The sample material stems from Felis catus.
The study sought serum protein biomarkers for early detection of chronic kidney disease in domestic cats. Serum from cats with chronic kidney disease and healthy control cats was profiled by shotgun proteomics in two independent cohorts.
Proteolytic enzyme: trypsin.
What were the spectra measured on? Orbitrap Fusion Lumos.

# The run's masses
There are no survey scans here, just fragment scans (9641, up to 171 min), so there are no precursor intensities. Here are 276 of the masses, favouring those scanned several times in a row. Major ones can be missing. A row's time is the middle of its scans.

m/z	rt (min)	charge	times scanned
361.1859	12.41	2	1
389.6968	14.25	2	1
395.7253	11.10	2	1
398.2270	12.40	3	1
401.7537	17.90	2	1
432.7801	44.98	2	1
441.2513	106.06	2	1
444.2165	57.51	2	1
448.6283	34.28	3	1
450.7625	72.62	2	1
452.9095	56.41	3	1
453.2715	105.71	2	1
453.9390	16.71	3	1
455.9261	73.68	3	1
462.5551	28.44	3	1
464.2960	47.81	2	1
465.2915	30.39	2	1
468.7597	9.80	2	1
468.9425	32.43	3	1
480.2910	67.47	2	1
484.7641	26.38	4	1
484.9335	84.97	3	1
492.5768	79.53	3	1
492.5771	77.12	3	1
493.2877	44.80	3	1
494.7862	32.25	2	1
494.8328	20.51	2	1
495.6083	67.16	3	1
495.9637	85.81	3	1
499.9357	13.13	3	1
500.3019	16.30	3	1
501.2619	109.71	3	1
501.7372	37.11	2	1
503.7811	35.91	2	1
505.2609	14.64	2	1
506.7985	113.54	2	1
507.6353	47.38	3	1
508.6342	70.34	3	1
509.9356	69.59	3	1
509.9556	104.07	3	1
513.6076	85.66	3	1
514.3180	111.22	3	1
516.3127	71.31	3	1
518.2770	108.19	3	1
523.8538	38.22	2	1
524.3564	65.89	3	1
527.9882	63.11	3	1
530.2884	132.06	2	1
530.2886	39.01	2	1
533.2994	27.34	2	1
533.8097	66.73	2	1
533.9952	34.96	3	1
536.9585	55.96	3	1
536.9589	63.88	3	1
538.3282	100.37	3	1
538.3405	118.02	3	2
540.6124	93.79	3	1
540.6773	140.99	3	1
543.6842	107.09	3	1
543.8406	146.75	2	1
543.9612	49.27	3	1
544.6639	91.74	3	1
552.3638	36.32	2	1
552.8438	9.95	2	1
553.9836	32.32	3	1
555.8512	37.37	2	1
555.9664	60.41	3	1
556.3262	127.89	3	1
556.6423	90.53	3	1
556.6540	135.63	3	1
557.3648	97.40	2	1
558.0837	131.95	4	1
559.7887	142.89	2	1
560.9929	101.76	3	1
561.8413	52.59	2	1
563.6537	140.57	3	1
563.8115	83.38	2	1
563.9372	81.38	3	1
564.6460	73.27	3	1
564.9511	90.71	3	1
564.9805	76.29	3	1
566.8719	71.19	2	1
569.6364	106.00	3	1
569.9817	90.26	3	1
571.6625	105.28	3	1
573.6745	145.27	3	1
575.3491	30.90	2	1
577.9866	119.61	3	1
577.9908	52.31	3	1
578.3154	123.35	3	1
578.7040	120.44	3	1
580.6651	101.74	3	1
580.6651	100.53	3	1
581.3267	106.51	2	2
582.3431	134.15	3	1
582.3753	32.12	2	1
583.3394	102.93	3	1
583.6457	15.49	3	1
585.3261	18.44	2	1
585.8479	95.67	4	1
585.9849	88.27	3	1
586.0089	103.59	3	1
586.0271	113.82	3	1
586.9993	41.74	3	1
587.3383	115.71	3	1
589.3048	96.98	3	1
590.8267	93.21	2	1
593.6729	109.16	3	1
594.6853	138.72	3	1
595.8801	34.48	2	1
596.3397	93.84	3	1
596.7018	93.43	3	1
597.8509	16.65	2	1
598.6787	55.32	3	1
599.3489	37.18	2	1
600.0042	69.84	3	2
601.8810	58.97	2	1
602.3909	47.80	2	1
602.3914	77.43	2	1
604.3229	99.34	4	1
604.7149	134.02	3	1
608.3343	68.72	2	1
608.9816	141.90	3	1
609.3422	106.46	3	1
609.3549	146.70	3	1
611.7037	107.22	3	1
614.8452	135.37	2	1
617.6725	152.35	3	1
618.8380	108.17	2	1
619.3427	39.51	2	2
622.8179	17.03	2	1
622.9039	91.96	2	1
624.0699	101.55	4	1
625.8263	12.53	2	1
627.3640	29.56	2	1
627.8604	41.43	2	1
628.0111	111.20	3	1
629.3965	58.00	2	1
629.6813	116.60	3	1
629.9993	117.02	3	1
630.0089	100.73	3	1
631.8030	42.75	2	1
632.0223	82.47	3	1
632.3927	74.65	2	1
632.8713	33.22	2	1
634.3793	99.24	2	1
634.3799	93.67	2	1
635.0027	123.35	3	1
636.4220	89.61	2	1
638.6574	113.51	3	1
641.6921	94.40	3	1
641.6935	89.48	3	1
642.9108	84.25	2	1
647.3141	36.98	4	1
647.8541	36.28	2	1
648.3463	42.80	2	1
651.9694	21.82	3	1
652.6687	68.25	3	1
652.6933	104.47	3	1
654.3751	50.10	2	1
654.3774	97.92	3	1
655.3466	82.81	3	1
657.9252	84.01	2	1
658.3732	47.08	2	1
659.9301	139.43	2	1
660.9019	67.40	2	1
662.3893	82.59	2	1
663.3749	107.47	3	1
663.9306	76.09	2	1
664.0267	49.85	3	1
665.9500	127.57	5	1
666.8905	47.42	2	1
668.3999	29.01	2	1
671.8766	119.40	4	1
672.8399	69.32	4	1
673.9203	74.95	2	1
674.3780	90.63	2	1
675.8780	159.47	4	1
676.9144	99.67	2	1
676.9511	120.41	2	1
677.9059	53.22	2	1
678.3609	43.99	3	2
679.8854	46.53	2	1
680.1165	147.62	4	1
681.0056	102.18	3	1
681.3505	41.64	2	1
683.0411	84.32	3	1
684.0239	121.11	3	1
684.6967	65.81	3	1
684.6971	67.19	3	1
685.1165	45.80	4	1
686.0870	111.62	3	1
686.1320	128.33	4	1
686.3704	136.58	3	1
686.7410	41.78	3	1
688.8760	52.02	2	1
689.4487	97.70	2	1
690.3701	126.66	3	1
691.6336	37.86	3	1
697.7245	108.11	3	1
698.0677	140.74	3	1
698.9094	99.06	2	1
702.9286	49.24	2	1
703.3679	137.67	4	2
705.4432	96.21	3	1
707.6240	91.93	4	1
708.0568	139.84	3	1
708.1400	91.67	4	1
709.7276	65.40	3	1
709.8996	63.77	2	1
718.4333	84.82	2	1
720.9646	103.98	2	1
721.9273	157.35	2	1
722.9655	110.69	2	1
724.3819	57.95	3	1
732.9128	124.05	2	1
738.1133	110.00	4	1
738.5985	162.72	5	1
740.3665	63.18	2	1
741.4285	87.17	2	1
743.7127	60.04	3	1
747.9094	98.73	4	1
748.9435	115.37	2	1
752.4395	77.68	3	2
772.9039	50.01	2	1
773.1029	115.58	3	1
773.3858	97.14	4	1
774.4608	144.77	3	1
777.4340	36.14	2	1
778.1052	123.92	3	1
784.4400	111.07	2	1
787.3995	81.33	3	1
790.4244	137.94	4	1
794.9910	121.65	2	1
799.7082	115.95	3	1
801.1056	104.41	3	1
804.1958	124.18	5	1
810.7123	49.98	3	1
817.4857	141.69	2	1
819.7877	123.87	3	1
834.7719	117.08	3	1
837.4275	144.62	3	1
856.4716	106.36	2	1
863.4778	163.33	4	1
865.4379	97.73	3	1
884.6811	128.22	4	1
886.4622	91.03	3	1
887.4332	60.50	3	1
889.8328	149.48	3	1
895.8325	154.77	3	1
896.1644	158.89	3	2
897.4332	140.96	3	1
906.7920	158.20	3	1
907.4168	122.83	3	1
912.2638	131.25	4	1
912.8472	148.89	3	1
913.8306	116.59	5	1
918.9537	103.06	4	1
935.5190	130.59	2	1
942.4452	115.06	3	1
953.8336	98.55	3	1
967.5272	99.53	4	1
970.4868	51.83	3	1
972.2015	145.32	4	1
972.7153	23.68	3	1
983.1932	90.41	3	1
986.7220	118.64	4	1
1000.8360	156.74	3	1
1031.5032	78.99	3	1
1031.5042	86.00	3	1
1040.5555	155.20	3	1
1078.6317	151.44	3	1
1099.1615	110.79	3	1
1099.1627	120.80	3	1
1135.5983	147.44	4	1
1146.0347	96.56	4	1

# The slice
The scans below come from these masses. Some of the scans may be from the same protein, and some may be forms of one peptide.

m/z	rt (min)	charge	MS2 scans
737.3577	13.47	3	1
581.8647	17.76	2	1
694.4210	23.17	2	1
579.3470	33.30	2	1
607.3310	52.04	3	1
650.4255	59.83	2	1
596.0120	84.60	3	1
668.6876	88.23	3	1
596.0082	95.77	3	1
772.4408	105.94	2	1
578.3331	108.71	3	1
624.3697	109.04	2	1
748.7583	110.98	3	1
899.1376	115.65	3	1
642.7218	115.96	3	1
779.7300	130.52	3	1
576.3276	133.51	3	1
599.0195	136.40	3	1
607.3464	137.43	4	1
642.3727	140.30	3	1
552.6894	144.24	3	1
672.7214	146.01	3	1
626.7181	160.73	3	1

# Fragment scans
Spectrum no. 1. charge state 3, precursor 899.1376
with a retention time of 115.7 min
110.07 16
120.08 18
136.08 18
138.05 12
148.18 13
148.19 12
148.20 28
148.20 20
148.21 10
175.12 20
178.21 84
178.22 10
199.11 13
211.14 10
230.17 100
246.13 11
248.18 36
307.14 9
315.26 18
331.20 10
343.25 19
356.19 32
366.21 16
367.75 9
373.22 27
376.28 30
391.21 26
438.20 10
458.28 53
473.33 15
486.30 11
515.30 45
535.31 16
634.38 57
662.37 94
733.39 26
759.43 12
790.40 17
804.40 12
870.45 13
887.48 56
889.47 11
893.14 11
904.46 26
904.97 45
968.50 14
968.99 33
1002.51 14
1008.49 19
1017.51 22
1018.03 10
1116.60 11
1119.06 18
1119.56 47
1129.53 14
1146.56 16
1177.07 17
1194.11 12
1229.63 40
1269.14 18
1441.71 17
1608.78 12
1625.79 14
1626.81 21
Best match: unidentified

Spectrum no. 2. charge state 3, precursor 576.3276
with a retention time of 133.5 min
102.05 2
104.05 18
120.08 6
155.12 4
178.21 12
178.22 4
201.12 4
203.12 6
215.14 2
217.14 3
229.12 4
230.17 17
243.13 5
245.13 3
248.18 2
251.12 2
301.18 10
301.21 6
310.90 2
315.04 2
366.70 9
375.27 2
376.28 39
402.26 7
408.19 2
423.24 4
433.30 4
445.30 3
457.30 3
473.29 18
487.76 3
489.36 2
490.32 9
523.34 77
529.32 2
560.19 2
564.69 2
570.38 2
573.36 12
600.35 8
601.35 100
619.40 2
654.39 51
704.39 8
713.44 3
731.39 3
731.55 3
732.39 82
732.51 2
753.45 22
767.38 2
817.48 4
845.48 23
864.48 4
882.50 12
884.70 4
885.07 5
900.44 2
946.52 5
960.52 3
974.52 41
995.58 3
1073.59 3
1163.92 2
Best match: [+229.1629]-ATAQMLEVMFK[+229.1629], probability 99%
From: Lipopolysaccharide-binding protein (LBP, A0ABI8A2Q5)
Peak annotations: 376.28 -> y1 +K[+229.1629], 523.34 -> y2 +F, 654.39 -> y3 +M, 753.45 -> y4 +V, 882.50 -> y5 +E, 995.58 -> y6 +L, 301.21 -> b1 +[+229.1629]-A, 402.26 -> b2 +T, 473.29 -> b3 +A, 601.35 -> b4 +Q, 732.39 -> b5 +M, 845.48 -> b6 +L, 974.52 -> b7 +E, 1073.59 -> b8 +V, 864.48 -> y5-H2O, 445.30 -> a3, 573.36 -> a4, 704.39 -> a5, 817.48 -> a6, 946.52 -> a7, 201.12 -> int. EV-CO, 215.14 -> int. LE-CO, 217.14 -> int. ML-CO, 229.12 -> int. EV, 243.13 -> int. LE, 245.13 -> int. ML, 102.05 -> E immonium, 104.05 -> M immonium, 120.08 -> F immonium, 230.17 -> cleaved tag

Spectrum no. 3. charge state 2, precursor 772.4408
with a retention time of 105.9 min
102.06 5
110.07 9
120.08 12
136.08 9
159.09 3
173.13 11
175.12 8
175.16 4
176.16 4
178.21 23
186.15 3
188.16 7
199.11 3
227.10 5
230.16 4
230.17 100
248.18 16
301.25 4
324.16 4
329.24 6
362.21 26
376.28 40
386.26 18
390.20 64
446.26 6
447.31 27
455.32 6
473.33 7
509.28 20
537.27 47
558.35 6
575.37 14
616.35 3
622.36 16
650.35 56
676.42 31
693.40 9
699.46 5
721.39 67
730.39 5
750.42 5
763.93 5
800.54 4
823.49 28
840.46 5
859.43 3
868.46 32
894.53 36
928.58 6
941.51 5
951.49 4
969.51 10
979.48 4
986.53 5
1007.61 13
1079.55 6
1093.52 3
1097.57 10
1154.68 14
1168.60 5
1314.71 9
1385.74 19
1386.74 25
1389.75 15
Best match: [+229.1629]-C[+57.0215]FLAFTQAK[+229.1629], probability 99%
From: C-type lectin domain family 3 member B (CLEC3B, A0ABI8ARZ4)
Peak annotations: 376.28 -> y1 +K[+229.1629], 447.31 -> y2 +A, 575.37 -> y3 +Q, 676.42 -> y4 +T, 823.49 -> y5 +F, 894.53 -> y6 +A, 1007.61 -> y7 +L, 1154.68 -> y8 +F, 390.20 -> b1 +[+229.1629]-C[+57.0215], 537.27 -> b2 +F, 650.35 -> b3 +L, 721.39 -> b4 +A, 868.46 -> b5 +F, 969.51 -> b6 +T, 1097.57 -> b7 +Q, 1168.60 -> b8 +A, 558.35 -> y3-NH3, 951.49 -> b6-H2O, 1079.55 -> b7-H2O, 362.21 -> a1, 509.28 -> a2, 622.36 -> a3, 693.40 -> a4, 840.46 -> a5, 941.51 -> a6, 763.93 -> p-NH3^2, 120.08 -> F immonium, 230.17 -> cleaved tag

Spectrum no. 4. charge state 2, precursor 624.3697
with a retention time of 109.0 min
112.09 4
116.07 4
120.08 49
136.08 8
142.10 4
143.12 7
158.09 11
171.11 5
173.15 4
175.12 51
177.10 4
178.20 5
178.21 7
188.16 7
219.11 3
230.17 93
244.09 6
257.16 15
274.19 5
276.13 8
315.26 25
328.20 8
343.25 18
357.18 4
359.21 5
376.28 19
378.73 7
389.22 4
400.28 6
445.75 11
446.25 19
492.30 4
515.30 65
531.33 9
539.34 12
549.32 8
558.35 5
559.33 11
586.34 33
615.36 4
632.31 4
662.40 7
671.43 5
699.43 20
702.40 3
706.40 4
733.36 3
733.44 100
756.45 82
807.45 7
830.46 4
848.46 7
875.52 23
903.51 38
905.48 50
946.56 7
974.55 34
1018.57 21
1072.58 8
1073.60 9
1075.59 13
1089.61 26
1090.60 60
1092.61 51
Best match: [+229.1629]-IGDALGFAVR, probability 99%
From: von Willebrand factor (VWF, A0ABI7ZWC1)
Peak annotations: 175.12 -> y1 +R, 274.19 -> y2 +V, 492.30 -> y4 +FA, 549.32 -> y5 +G, 662.40 -> y6 +L, 733.44 -> y7 +A, 848.46 -> y8 +D, 905.48 -> y9 +G, 343.25 -> b1 +[+229.1629]-I, 400.28 -> b2 +G, 515.30 -> b3 +D, 586.34 -> b4 +A, 699.43 -> b5 +L, 756.45 -> b6 +G, 903.51 -> b7 +F, 974.55 -> b8 +A, 158.09 -> y1-NH3, 257.16 -> y2-NH3, 328.20 -> y3-NH3, 830.46 -> y8-H2O, 315.26 -> a1, 558.35 -> a4, 671.43 -> a5, 875.52 -> a7, 946.56 -> a8, 615.36 -> p-H2O^2, 143.12 -> int. LG-CO, 171.11 -> int. LG, 219.11 -> int. FA, 244.09 -> int. GDA, 276.13 -> int. GFA, 357.18 -> int. GDAL, 389.22 -> int. ALGF, 112.09 -> R-NH3 immonium, 120.08 -> F immonium, 230.17 -> cleaved tag

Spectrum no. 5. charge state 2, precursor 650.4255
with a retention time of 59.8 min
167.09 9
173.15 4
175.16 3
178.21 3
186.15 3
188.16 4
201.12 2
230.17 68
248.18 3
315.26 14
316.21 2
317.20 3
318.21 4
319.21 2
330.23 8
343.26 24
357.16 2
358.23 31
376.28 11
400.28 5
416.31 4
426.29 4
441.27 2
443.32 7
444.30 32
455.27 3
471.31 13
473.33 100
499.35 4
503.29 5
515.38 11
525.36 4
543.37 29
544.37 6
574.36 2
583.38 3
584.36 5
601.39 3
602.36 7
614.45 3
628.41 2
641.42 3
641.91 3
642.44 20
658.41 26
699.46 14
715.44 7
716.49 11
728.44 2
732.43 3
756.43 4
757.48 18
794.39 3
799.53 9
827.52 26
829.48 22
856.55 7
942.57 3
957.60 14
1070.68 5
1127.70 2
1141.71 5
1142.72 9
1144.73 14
Best match: no peptide assigned

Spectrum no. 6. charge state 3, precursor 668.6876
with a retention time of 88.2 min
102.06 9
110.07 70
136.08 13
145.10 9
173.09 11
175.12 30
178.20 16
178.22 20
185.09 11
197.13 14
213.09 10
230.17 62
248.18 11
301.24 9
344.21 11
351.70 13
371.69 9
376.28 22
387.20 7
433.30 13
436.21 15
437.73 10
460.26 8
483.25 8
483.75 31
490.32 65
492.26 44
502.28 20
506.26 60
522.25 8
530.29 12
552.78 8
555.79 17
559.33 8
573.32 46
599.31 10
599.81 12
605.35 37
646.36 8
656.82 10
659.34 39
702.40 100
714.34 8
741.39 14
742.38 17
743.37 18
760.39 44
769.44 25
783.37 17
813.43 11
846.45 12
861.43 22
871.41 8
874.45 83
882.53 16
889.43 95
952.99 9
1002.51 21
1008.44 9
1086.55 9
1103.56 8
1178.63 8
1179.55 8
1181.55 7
Best match: [+229.1629]-NWETEITAQPDGGK[+229.1629], probability 99%
From: C-type lectin domain family 3 member B (CLEC3B, A0ABI8ARZ4)
Peak annotations: 376.28 -> y1 +K[+229.1629], 433.30 -> y2 +G, 490.32 -> y3 +G, 605.35 -> y4 +D, 702.40 -> y5 +P, 351.70 -> y5^2, 492.26 -> y12^3, 344.21 -> b1 +[+229.1629]-N, 530.29 -> b2 +W, 659.34 -> b3 +E, 889.43 -> b5 +TE, 1002.51 -> b6 +I, 1103.56 -> b7 +T, 813.43 -> y6-NH3, 742.38 -> b4-H2O, 871.41 -> b5-H2O, 861.43 -> a5, 102.06 -> E immonium, 230.17 -> cleaved tag

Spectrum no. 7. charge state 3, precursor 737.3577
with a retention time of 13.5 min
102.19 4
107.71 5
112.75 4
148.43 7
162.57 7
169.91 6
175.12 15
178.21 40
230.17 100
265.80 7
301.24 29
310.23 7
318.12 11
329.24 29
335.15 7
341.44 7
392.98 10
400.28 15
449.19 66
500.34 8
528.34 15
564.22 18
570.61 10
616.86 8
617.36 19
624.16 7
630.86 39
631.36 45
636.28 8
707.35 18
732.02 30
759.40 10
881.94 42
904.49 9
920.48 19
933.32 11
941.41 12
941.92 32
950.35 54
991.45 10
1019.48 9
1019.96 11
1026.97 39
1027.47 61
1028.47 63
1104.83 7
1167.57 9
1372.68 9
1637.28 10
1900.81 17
Best match: [+229.1629]-VAQC[+57.0215]SQK[+229.1629]PC[+57.0215]EDNC[+57.0215]R, probability 99%
From: von Willebrand factor (VWF, A0ABI7ZWC1)
Peak annotations: 175.12 -> y1 +R, 335.15 -> y2 +C[+57.0215], 449.19 -> y3 +N, 564.22 -> y4 +D, 950.35 -> y7 +PC[+57.0215]E, 941.41 -> y13^2, 329.24 -> b1 +[+229.1629]-V, 400.28 -> b2 +A, 528.34 -> b3 +Q, 630.86 -> b7^2, 759.40 -> b9^2 +PC[+57.0215], 318.12 -> y2-NH3, 933.32 -> y7-NH3, 301.24 -> a1, 500.34 -> a3, 230.17 -> cleaved tag, 631.36 -> b7^2 13C

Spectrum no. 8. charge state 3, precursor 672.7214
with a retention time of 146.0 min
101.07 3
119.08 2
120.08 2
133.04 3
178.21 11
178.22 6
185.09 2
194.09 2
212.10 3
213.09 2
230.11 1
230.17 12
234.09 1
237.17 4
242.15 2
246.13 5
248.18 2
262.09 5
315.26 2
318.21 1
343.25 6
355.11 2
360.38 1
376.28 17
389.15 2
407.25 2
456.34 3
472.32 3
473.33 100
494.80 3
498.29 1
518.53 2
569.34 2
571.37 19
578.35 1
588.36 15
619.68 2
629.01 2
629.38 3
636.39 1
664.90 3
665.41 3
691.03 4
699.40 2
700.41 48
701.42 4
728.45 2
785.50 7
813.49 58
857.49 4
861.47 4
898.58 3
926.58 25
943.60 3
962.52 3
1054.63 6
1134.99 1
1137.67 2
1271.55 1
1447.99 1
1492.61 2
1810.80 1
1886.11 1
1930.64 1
Best match: [+229.1629]-ILDELLQTC[+57.0215]IDPK[+229.1629], probability 99%
From: von Willebrand factor (VWF, A0ABI7ZWC1)
Peak annotations: 376.28 -> y1 +K[+229.1629], 473.33 -> y2 +P, 237.17 -> y2^2, 588.36 -> y3 +D, 861.47 -> y5 +C[+57.0215]I, 962.52 -> y6 +T, 343.25 -> b1 +[+229.1629]-I, 456.34 -> b2 +L, 571.37 -> b3 +D, 700.41 -> b4 +E, 813.49 -> b5 +L, 926.58 -> b6 +L, 1054.63 -> b7 +Q, 1137.67 -> b8-H2O, 315.26 -> a1, 785.50 -> a5, 898.58 -> a6, 185.09 -> int. DP-CO, 212.10 -> int. QT-H2O, 213.09 -> int. DP, 230.11 -> int. QT, 234.09 -> int. TC[+57.0215]-CO, 242.15 -> int. LQ, 262.09 -> int. TC[+57.0215], 389.15 -> int. C[+57.0215]ID, 101.07 -> Q immonium, 133.04 -> C(cam) immonium, 230.17 -> cleaved tag

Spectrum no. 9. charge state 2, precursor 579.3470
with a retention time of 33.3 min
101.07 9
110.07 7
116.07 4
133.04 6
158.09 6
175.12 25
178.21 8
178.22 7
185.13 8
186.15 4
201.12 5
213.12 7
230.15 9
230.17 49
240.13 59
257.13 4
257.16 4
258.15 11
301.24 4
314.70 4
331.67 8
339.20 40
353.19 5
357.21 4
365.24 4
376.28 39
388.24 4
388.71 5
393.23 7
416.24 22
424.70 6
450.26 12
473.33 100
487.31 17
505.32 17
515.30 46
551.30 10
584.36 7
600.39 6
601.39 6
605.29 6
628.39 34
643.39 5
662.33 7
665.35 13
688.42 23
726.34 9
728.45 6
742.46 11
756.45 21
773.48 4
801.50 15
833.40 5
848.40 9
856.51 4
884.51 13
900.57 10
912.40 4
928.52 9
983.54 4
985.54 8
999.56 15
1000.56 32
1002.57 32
Best match: [+229.1629]-GEVLQQVR, probability 99%
From: von Willebrand factor (VWF, A0ABI7ZWC1)
Peak annotations: 175.12 -> y1 +R, 643.39 -> y5, 742.46 -> y6 +V, 416.24 -> b2 +[+229.1629]-GE, 515.30 -> b3 +V, 628.39 -> b4 +L, 756.45 -> b5 +Q, 884.51 -> b6 +Q, 158.09 -> y1-NH3, 257.16 -> y2-NH3, 388.24 -> a2, 487.31 -> a3, 600.39 -> a4, 728.45 -> a5, 856.51 -> a6, 101.07 -> Q immonium, 230.17 -> cleaved tag

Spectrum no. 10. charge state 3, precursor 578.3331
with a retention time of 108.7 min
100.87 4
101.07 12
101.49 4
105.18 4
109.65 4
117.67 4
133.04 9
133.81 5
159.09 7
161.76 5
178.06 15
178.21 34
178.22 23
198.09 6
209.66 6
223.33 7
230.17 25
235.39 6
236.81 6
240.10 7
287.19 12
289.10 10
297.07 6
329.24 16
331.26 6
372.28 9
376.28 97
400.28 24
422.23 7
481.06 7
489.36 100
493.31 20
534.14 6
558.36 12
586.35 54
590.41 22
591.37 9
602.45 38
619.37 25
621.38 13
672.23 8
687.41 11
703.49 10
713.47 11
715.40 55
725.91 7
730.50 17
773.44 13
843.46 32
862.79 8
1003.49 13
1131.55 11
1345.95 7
Best match: [+229.1629]-GLWEQC[+57.0215]QLLK[+229.1629], probability 99%
From: von Willebrand factor (VWF, A0ABI7ZWC1)
Peak annotations: 376.28 -> y1 +K[+229.1629], 489.36 -> y2 +L, 602.45 -> y3 +L, 730.50 -> y4 +Q, 287.19 -> b1 +[+229.1629]-G, 400.28 -> b2 +L, 586.35 -> b3 +W, 715.40 -> b4 +E, 843.46 -> b5 +Q, 1003.49 -> b6 +C[+57.0215], 1131.55 -> b7 +Q, 713.47 -> y4-NH3, 372.28 -> a2, 558.36 -> a3, 687.41 -> a4, 289.10 -> int. QC[+57.0215], 101.07 -> Q immonium, 133.04 -> C(cam) immonium, 159.09 -> W immonium, 230.17 -> cleaved tag

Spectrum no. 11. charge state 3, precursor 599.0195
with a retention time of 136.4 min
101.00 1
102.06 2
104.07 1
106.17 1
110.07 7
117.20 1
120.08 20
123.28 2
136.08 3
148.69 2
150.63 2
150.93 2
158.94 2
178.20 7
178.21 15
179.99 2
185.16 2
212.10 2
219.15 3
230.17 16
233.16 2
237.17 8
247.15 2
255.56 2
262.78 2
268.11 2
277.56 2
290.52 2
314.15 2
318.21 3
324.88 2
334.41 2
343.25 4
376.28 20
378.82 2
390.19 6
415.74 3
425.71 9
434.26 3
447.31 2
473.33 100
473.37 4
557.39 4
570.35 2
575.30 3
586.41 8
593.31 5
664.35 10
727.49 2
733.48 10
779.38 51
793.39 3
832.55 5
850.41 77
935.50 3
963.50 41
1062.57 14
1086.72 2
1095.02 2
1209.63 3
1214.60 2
Best match: [+229.1629]-GFTEDAIVFLPK[+229.1629], probability 99%
From: Prostaglandin-H2 D-isomerase (PTGDS, Q29487)
Peak annotations: 376.28 -> y1 +K[+229.1629], 473.33 -> y2 +P, 237.17 -> y2^2, 586.41 -> y3 +L, 733.48 -> y4 +F, 832.55 -> y5 +V, 434.26 -> b2 +[+229.1629]-GF, 664.35 -> b4 +TE, 779.38 -> b5 +D, 850.41 -> b6 +A, 963.50 -> b7 +I, 1062.57 -> b8 +V, 1209.63 -> b9 +F, 935.50 -> a7, 219.15 -> int. VF-CO, 247.15 -> int. VF, 102.06 -> E immonium, 120.08 -> F immonium, 230.17 -> cleaved tag

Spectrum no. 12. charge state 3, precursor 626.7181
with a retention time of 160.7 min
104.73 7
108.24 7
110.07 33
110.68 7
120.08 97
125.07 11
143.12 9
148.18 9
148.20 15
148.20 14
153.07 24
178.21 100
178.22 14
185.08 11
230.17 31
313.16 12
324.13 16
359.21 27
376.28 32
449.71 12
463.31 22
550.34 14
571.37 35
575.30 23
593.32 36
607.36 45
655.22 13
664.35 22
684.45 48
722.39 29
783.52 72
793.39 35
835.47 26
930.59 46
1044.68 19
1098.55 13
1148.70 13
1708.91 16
Best match: [+229.1629]-LLDLVFLLDGSSK[+229.1629], probability 99%
From: von Willebrand factor (VWF, A0ABI7ZWC1)
Peak annotations: 376.28 -> y1 +K[+229.1629], 463.31 -> y2 +S, 550.34 -> y3 +S, 607.36 -> y4 +G, 722.39 -> y5 +D, 835.47 -> y6 +L, 571.37 -> b3 +[+229.1629]-LLD, 684.45 -> b4 +L, 783.52 -> b5 +V, 930.59 -> b6 +F, 120.08 -> F immonium, 230.17 -> cleaved tag

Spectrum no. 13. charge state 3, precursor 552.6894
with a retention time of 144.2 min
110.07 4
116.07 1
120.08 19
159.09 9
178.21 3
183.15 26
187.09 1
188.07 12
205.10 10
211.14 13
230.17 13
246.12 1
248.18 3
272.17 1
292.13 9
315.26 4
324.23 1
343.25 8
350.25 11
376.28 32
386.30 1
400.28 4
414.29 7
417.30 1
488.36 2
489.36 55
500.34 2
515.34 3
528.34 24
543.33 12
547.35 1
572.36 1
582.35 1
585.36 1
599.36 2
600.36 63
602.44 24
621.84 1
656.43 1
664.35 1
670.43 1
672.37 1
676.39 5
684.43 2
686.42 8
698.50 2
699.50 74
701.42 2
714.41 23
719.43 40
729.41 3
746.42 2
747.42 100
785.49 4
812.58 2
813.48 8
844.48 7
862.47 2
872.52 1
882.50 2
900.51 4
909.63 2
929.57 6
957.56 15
Best match: [+229.1629]-LAEGFPLPLLK[+229.1629], probability 99%
From: Lipopolysaccharide-binding protein (LBP, A0ABI8A2Q5)
Peak annotations: 376.28 -> y1 +K[+229.1629], 489.36 -> y2 +L, 602.44 -> y3 +L, 699.50 -> y4 +P, 350.25 -> y4^2, 812.58 -> y5 +L, 909.63 -> y6 +P, 343.25 -> b1 +[+229.1629]-L, 414.29 -> b2 +A, 543.33 -> b3 +E, 600.36 -> b4 +G, 747.42 -> b5 +F, 844.48 -> b6 +P, 957.56 -> b7 +L, 582.35 -> b4-H2O, 729.41 -> b5-H2O, 315.26 -> a1, 386.30 -> a2, 515.34 -> a3, 572.36 -> a4, 719.43 -> a5, 929.57 -> a7, 183.15 -> int. PL-CO, 205.10 -> int. GF, 211.14 -> int. PL, 324.23 -> int. LPL, 120.08 -> F immonium, 230.17 -> cleaved tag

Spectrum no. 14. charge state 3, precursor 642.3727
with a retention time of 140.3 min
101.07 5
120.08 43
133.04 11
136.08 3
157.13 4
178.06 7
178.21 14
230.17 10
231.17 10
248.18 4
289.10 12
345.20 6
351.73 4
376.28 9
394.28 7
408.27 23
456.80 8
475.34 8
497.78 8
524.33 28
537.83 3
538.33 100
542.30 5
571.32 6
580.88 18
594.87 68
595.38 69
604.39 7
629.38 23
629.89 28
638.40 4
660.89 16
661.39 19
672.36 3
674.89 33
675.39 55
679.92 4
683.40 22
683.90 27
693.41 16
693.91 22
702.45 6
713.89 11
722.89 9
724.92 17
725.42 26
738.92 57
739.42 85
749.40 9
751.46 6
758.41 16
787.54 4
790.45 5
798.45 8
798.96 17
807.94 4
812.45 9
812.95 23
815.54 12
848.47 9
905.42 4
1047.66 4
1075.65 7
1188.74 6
Best match: [+229.1629]-DK[+229.1629]LPYIC[+57.0215]QFAIV, probability 99%
From: C-type lectin domain family 3 member B (CLEC3B, A0ABI8ARZ4)
Peak annotations: 231.17 -> y2 +IV, 345.20 -> b1 +[+229.1629]-D, 702.45 -> b2 +K[+229.1629], 351.73 -> b2^2, 815.54 -> b3 +L, 408.27 -> b3^2, 456.80 -> b4^2 +P, 1075.65 -> b5 +Y, 538.33 -> b5^2, 1188.74 -> b6 +I, 594.87 -> b6^2, 674.89 -> b7^2 +C[+57.0215], 738.92 -> b8^2 +Q, 812.45 -> b9^2 +F, 787.54 -> a3, 1047.66 -> a5, 101.07 -> Q immonium, 120.08 -> F immonium, 133.04 -> C(cam) immonium, 136.08 -> Y immonium, 230.17 -> cleaved tag, 595.38 -> b6^2 13C, 675.39 -> b7^2 13C, 739.42 -> b8^2 13C

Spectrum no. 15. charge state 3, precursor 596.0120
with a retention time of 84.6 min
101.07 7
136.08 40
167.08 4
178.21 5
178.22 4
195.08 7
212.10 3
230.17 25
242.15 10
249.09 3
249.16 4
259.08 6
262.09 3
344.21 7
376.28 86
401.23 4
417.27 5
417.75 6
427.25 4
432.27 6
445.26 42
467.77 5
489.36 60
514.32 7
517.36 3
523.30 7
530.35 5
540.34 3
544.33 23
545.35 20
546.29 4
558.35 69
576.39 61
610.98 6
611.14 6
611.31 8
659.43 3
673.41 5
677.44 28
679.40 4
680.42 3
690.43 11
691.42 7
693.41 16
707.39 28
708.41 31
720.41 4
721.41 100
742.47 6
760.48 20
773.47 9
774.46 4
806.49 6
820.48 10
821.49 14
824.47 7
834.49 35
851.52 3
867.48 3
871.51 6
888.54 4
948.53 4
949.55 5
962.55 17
Best match: [+229.1629]-NTLYLQM[+15.9949]TSLK[+229.1629], probability 75%
Peak annotations: 376.28 -> y1 +K[+229.1629], 489.36 -> y2 +L, 576.39 -> y3 +S, 677.44 -> y4 +T, 824.47 -> y5 +M[+15.9949], 344.21 -> b1 +[+229.1629]-N, 445.26 -> b2 +T, 558.35 -> b3 +L, 721.41 -> b4 +Y, 834.49 -> b5 +L, 962.55 -> b6 +Q, 659.43 -> y4-H2O, 760.48 -> y5-CH4SO, 888.54 -> y6-CH4SO, 467.77 -> y6-H2O^2, 427.25 -> b2-H2O, 540.34 -> b3-H2O, 417.27 -> a2, 530.35 -> a3, 693.41 -> a4, 806.49 -> a5, 242.15 -> int. LQ, 249.09 -> int. M[+15.9949]T, 101.07 -> Q immonium, 136.08 -> Y immonium, 230.17 -> cleaved tag

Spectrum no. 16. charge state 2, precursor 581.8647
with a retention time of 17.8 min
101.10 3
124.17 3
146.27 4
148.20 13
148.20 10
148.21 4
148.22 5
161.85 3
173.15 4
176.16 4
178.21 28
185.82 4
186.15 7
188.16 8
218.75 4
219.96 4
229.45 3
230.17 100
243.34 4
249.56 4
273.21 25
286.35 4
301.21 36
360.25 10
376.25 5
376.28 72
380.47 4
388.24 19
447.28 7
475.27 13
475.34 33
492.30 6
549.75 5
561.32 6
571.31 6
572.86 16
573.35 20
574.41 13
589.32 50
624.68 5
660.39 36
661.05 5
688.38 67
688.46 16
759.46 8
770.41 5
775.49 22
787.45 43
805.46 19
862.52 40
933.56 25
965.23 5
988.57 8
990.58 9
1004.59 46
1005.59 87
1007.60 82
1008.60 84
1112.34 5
Best match: [+229.1629]-ASSNVVK[+229.1629], probability 99%
From: von Willebrand factor (VWF, A0ABI7ZWC1)
Peak annotations: 376.28 -> y1 +K[+229.1629], 475.34 -> y2 +V, 574.41 -> y3 +V, 688.46 -> y4 +N, 775.49 -> y5 +S, 862.52 -> y6 +S, 301.21 -> b1 +[+229.1629]-A, 388.24 -> b2 +S, 475.27 -> b3 +S, 589.32 -> b4 +N, 688.38 -> b5 +V, 787.45 -> b6 +V, 571.31 -> b4-H2O, 273.21 -> a1, 360.25 -> a2, 447.28 -> a3, 561.32 -> a4, 660.39 -> a5, 759.46 -> a6, 572.86 -> p-H2O^2, 573.35 -> p-NH3^2, 230.17 -> cleaved tag

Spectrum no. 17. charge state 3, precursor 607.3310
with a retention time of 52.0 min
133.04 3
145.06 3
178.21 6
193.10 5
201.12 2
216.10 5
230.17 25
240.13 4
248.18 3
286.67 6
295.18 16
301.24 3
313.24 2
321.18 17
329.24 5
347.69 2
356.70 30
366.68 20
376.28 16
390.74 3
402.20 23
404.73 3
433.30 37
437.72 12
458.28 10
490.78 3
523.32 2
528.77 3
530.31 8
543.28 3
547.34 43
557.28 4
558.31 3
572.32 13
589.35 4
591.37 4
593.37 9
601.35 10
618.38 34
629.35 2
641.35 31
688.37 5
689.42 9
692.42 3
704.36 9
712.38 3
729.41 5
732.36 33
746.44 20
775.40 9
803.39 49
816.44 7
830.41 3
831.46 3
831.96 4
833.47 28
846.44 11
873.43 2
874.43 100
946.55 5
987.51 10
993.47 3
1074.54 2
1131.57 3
Best match: [+229.1629]-VENC[+57.0215]AALSGAANGK[+229.1629], probability 99%
From: C-type lectin domain family 3 member B (CLEC3B, A0ABI8ARZ4)
Peak annotations: 376.28 -> y1 +K[+229.1629], 433.30 -> y2 +G, 547.34 -> y3 +N, 618.38 -> y4 +A, 689.42 -> y5 +A, 746.44 -> y6 +G, 833.47 -> y7 +S, 946.55 -> y8 +L, 329.24 -> b1 +[+229.1629]-V, 458.28 -> b2 +E, 572.32 -> b3 +N, 732.36 -> b4 +C[+57.0215], 803.39 -> b5 +A, 874.43 -> b6 +A, 987.51 -> b7 +L, 1074.54 -> b8 +S, 1131.57 -> b9 +G, 530.31 -> y3-NH3, 601.35 -> y4-NH3, 729.41 -> y6-NH3, 816.44 -> y7-NH3, 301.24 -> a1, 704.36 -> a4, 775.40 -> a5, 846.44 -> a6, 145.06 -> int. SG, 201.12 -> int. LS, 216.10 -> int. SGA, 133.04 -> C(cam) immonium, 230.17 -> cleaved tag

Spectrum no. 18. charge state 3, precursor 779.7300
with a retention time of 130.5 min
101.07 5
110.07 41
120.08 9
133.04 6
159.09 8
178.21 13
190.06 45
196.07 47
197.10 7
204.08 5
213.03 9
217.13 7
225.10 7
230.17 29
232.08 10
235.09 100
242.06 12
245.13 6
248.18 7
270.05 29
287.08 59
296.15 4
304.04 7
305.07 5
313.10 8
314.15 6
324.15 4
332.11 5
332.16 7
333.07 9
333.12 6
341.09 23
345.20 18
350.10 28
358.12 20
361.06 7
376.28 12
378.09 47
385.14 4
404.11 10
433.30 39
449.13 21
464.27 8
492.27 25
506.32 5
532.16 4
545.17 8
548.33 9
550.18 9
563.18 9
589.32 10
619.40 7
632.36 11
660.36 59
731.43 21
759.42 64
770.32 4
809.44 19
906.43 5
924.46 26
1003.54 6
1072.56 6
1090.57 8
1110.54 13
Best match: [+229.1629]-DFPAVPFSHWDFNDGK[+229.1629], probability 99%
From: Alpha-amylase (AMY2B, A0ABI7Y2T0)
Peak annotations: 376.28 -> y1 +K[+229.1629], 433.30 -> y2 +G, 548.33 -> y3 +D, 809.44 -> y5 +FN, 924.46 -> y6 +D, 1110.54 -> y7 +W, 345.20 -> b1 +[+229.1629]-D, 492.27 -> b2 +F, 589.32 -> b3 +P, 660.36 -> b4 +A, 759.42 -> b5 +V, 1003.54 -> b7 +PF, 1090.57 -> b8 +S, 1072.56 -> b8-H2O, 464.27 -> a2, 632.36 -> a4, 731.43 -> a5, 314.15 -> int. PFS-H2O, 332.16 -> int. PFS, 770.32 -> int. PFSHWD, 110.07 -> H immonium, 120.08 -> F immonium, 159.09 -> W immonium, 230.17 -> cleaved tag

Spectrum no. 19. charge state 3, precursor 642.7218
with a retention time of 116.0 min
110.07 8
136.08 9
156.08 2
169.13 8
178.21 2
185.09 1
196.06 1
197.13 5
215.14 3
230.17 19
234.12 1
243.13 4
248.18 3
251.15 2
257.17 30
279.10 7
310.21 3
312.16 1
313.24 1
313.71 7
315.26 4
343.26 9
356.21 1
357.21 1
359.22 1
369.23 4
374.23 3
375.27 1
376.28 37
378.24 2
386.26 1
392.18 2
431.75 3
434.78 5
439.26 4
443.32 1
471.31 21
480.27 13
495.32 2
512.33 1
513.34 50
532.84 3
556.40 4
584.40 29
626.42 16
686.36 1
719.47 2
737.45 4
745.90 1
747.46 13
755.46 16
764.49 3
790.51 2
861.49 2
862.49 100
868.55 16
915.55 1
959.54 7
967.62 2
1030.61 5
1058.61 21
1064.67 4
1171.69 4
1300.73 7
Best match: [+229.1629]-IQLYDPVLEIHK[+229.1629], probability 99%
From: Lipopolysaccharide-binding protein (LBP, A0ABI8A2Q5)
Peak annotations: 376.28 -> y1 +K[+229.1629], 513.34 -> y2 +H, 257.17 -> y2^2, 626.42 -> y3 +I, 313.71 -> y3^2, 755.46 -> y4 +E, 378.24 -> y4^2, 868.55 -> y5 +L, 434.78 -> y5^2, 967.62 -> y6 +V, 1064.67 -> y7 +P, 532.84 -> y7^2, 343.26 -> b1 +[+229.1629]-I, 471.31 -> b2 +Q, 584.40 -> b3 +L, 747.46 -> b4 +Y, 862.49 -> b5 +D, 959.54 -> b6 +P, 1058.61 -> b7 +V, 1171.69 -> b8 +L, 1300.73 -> b9 +E, 495.32 -> y2-H2O, 737.45 -> y4-H2O, 369.23 -> y4-H2O^2, 315.26 -> a1, 443.32 -> a2, 556.40 -> a3, 719.47 -> a4, 1030.61 -> a7, 169.13 -> int. PV-CO, 197.13 -> int. PV, 215.14 -> int. LE-CO, 243.13 -> int. LE, 251.15 -> int. IH, 279.10 -> int. YD, 310.21 -> int. PVL, 312.16 -> int. DPV, 392.18 -> int. LYD, 439.26 -> int. PVLE, 110.07 -> H immonium, 136.08 -> Y immonium, 230.17 -> cleaved tag

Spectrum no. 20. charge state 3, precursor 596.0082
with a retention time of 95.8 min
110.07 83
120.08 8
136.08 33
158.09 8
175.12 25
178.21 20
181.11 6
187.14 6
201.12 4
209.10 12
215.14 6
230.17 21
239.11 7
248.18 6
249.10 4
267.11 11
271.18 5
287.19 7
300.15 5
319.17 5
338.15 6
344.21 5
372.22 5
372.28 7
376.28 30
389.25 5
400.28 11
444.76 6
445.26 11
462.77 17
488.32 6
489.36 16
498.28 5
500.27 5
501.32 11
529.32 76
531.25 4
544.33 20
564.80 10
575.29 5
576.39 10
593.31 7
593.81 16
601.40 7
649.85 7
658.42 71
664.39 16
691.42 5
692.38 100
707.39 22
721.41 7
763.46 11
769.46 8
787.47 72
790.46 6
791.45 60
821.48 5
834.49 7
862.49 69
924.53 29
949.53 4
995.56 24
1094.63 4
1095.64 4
Best match: [+229.1629]-GLEYVAHEGLVTLR, probability 99%
From: Lipopolysaccharide-binding protein (LBP, A0ABI8A2Q5)
Peak annotations: 175.12 -> y1 +R, 389.25 -> y3 +TL, 488.32 -> y4 +V, 601.40 -> y5 +L, 658.42 -> y6 +G, 787.47 -> y7 +E, 924.53 -> y8 +H, 462.77 -> y8^2, 995.56 -> y9 +A, 498.28 -> y9^2, 1094.63 -> y10 +V, 287.19 -> b1 +[+229.1629]-G, 400.28 -> b2 +L, 529.32 -> b3 +E, 692.38 -> b4 +Y, 791.45 -> b5 +V, 862.49 -> b6 +A, 500.27 -> b7^2 +H, 564.80 -> b8^2 +E, 593.31 -> b9^2 +G, 649.85 -> b10^2 +L, 158.09 -> y1-NH3, 271.18 -> y2-NH3, 372.22 -> y3-NH3, 769.46 -> y7-H2O, 372.28 -> a2, 501.32 -> a3, 664.39 -> a4, 763.46 -> a5, 834.49 -> a6, 181.11 -> int. AH-CO, 187.14 -> int. TL-CO, 201.12 -> int. VT, 209.10 -> int. AH, 215.14 -> int. TL, 239.11 -> int. HE-CO, 249.10 -> int. HE-H2O, 267.11 -> int. HE, 300.15 -> int. EGL, 338.15 -> int. AHE, 110.07 -> H immonium, 136.08 -> Y immonium, 230.17 -> cleaved tag

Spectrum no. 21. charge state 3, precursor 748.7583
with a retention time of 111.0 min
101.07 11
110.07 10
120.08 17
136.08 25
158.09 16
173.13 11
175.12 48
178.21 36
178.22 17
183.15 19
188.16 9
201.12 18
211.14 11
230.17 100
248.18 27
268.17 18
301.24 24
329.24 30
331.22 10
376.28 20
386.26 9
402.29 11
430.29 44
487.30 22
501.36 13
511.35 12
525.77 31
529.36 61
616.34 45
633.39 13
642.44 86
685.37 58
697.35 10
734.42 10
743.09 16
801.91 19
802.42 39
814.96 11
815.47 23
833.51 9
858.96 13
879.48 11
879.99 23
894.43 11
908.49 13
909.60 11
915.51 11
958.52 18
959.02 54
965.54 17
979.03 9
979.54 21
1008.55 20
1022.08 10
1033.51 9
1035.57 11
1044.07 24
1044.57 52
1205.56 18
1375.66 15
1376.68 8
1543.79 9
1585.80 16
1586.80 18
Best match: [+229.1629]-VTVIPIGIGDRYDEAQLR, probability 99%
From: von Willebrand factor (VWF, A0ABI7ZWC1)
Peak annotations: 175.12 -> y1 +R, 487.30 -> y4 +AQL, 616.34 -> y5 +E, 894.43 -> y7 +YD, 525.77 -> y8^2 +R, 801.91 -> y14^2, 958.52 -> y17^2 +TVI, 329.24 -> b1 +[+229.1629]-V, 430.29 -> b2 +T, 529.36 -> b3 +V, 642.44 -> b4 +I, 909.60 -> b7 +PIG, 814.96 -> b13^2, 879.48 -> b14^2 +E, 979.03 -> b16^2 +AQ, 1035.57 -> b17^2 +L, 158.09 -> y1-NH3, 1033.51 -> y8-NH3, 1205.56 -> y10-NH3, 1375.66 -> y12-NH3, 1585.80 -> y14-NH3, 511.35 -> b3-H2O, 301.24 -> a1, 402.29 -> a2, 501.36 -> a3, 743.09 -> p-NH3^3, 173.13 -> int. TV-CO, 183.15 -> int. IP-CO, 201.12 -> int. TV, 211.14 -> int. IP, 268.17 -> int. PIG, 101.07 -> Q immonium, 136.08 -> Y immonium, 230.17 -> cleaved tag, 879.99 -> b14^2 13C, 1586.80 -> y14-NH3 13C

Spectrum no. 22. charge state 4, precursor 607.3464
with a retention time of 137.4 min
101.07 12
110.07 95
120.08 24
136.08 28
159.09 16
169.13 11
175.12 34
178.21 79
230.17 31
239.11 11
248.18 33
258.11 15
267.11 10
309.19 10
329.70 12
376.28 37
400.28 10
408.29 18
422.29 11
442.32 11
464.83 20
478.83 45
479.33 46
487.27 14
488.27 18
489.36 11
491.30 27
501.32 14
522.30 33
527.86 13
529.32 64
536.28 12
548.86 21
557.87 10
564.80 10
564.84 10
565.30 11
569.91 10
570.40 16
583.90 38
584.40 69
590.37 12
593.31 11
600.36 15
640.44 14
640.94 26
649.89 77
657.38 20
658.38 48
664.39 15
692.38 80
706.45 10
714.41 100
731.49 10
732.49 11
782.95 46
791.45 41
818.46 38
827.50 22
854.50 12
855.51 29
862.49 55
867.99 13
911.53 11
Relative to scan 20, the neutral mass is about 640.35 Da heavier. Recurring here: that scan's b2, b3, b4, b5, b6, b8^2, b9^2 and y1. Moved by the same mass, divided by the ion's charge: scan 20's y8^2 to 782.95 (y13^2 here), y9^2 to 818.46 (y14^2 here).
Best match: [+229.1629]-GLEYVAHEGLVTLREELLR, probability 99%
From: Lipopolysaccharide-binding protein (LBP, A0ABI8A2Q5)
Peak annotations: 175.12 -> y1 +R, 564.84 -> y9^2, 649.89 -> y11^2 +GL, 714.41 -> y12^2 +E, 782.95 -> y13^2 +H, 522.30 -> y13^3, 818.46 -> y14^2 +A, 867.99 -> y15^2 +V, 400.28 -> b2 +[+229.1629]-GL, 529.32 -> b3 +E, 692.38 -> b4 +Y, 791.45 -> b5 +V, 862.49 -> b6 +A, 564.80 -> b8^2 +HE, 593.31 -> b9^2 +G, 911.53 -> y7-NH3, 501.32 -> a3, 664.39 -> a4, 239.11 -> int. HE-CO, 267.11 -> int. HE, 110.07 -> H immonium, 136.08 -> Y immonium, 230.17 -> cleaved tag

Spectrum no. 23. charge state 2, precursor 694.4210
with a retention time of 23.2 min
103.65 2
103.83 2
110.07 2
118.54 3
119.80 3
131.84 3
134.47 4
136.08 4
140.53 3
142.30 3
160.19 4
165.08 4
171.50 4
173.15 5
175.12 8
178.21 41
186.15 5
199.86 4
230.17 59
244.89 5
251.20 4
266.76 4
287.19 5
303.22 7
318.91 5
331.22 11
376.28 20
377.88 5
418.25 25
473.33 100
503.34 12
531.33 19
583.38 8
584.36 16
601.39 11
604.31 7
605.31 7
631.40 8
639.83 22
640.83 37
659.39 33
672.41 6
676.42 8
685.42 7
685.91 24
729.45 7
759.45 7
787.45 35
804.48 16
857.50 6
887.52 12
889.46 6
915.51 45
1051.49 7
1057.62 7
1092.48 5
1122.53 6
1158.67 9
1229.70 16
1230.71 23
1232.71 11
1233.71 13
Best match: [+229.1629]-TSLQQQPK[+229.1629], probability 99%
From: Peptidylglycine alpha-amidating monooxygenase (PAM, A0ABI7YCV6)
Peak annotations: 376.28 -> y1 +K[+229.1629], 473.33 -> y2 +P, 601.39 -> y3 +Q, 729.45 -> y4 +Q, 857.50 -> y5 +Q, 1057.62 -> y7 +SL, 331.22 -> b1 +[+229.1629]-T, 418.25 -> b2 +S, 531.33 -> b3 +L, 659.39 -> b4 +Q, 787.45 -> b5 +Q, 915.51 -> b6 +Q, 583.38 -> y3-H2O, 584.36 -> y3-NH3, 303.22 -> a1, 503.34 -> a3, 631.40 -> a4, 759.45 -> a5, 887.52 -> a6, 685.42 -> p-H2O^2, 685.91 -> p-NH3^2, 230.17 -> cleaved tag

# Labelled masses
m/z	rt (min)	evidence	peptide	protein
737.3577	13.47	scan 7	[+229.1629]-VAQC[+57.0215]SQK[+229.1629]PC[+57.0215]EDNC[+57.0215]R	VWF
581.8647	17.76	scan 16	[+229.1629]-ASSNVVK[+229.1629]	VWF
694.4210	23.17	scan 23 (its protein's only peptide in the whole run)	[+229.1629]-TSLQQQPK[+229.1629]	PAM (rests on one peptide)
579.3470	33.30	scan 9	[+229.1629]-GEVLQQVR	VWF
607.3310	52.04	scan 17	[+229.1629]-VENC[+57.0215]AALSGAANGK[+229.1629]	CLEC3B
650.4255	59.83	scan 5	unknown	-
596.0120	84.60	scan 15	[+229.1629]-NTLYLQM[+15.9949]TSLK[+229.1629] (uncertain)	-
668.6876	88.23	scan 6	[+229.1629]-NWETEITAQPDGGK[+229.1629]	CLEC3B
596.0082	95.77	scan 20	[+229.1629]-GLEYVAHEGLVTLR	LBP
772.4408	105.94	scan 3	[+229.1629]-C[+57.0215]FLAFTQAK[+229.1629]	CLEC3B
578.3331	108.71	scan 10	[+229.1629]-GLWEQC[+57.0215]QLLK[+229.1629]	VWF
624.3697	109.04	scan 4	[+229.1629]-IGDALGFAVR	VWF
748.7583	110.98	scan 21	[+229.1629]-VTVIPIGIGDRYDEAQLR	VWF
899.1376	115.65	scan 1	unknown	-
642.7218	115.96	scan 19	[+229.1629]-IQLYDPVLEIHK[+229.1629]	LBP
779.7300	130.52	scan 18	[+229.1629]-DFPAVPFSHWDFNDGK[+229.1629]	AMY2B
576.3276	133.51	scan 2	[+229.1629]-ATAQMLEVMFK[+229.1629]	LBP
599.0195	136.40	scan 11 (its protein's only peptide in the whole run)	[+229.1629]-GFTEDAIVFLPK[+229.1629]	PTGDS (rests on one peptide)
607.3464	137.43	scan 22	[+229.1629]-GLEYVAHEGLVTLREELLR	LBP
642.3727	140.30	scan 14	[+229.1629]-DK[+229.1629]LPYIC[+57.0215]QFAIV	CLEC3B
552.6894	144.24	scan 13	[+229.1629]-LAEGFPLPLLK[+229.1629]	LBP
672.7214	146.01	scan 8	[+229.1629]-ILDELLQTC[+57.0215]IDPK[+229.1629]	VWF
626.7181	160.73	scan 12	[+229.1629]-LLDLVFLLDGSSK[+229.1629]	VWF

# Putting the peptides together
- Scans 2, 13, 19, 20 and 22: 5 peptides of Lipopolysaccharide-binding protein (LBP, A0ABI8A2Q5). These scans cover residues 38-56, 238-248, 460-470 and 472-483 of its 497 residues.
- Scans 3, 6, 14 and 17: 4 peptides of C-type lectin domain family 3 member B (CLEC3B, A0ABI8ARZ4). These scans cover residues 118-126, 193-220 and 228-239 of its 239 residues.
- Scans 4, 7, 8, 9, 10, 12, 16 and 21: 8 peptides of von Willebrand factor (VWF, A0ABI7ZWC1). These scans cover residues 291-300, 1253-1265, 1346-1358, 1630-1637, 1841-1850, 1891-1908, 1915-1921 and 2536-2549 of its 2884 residues.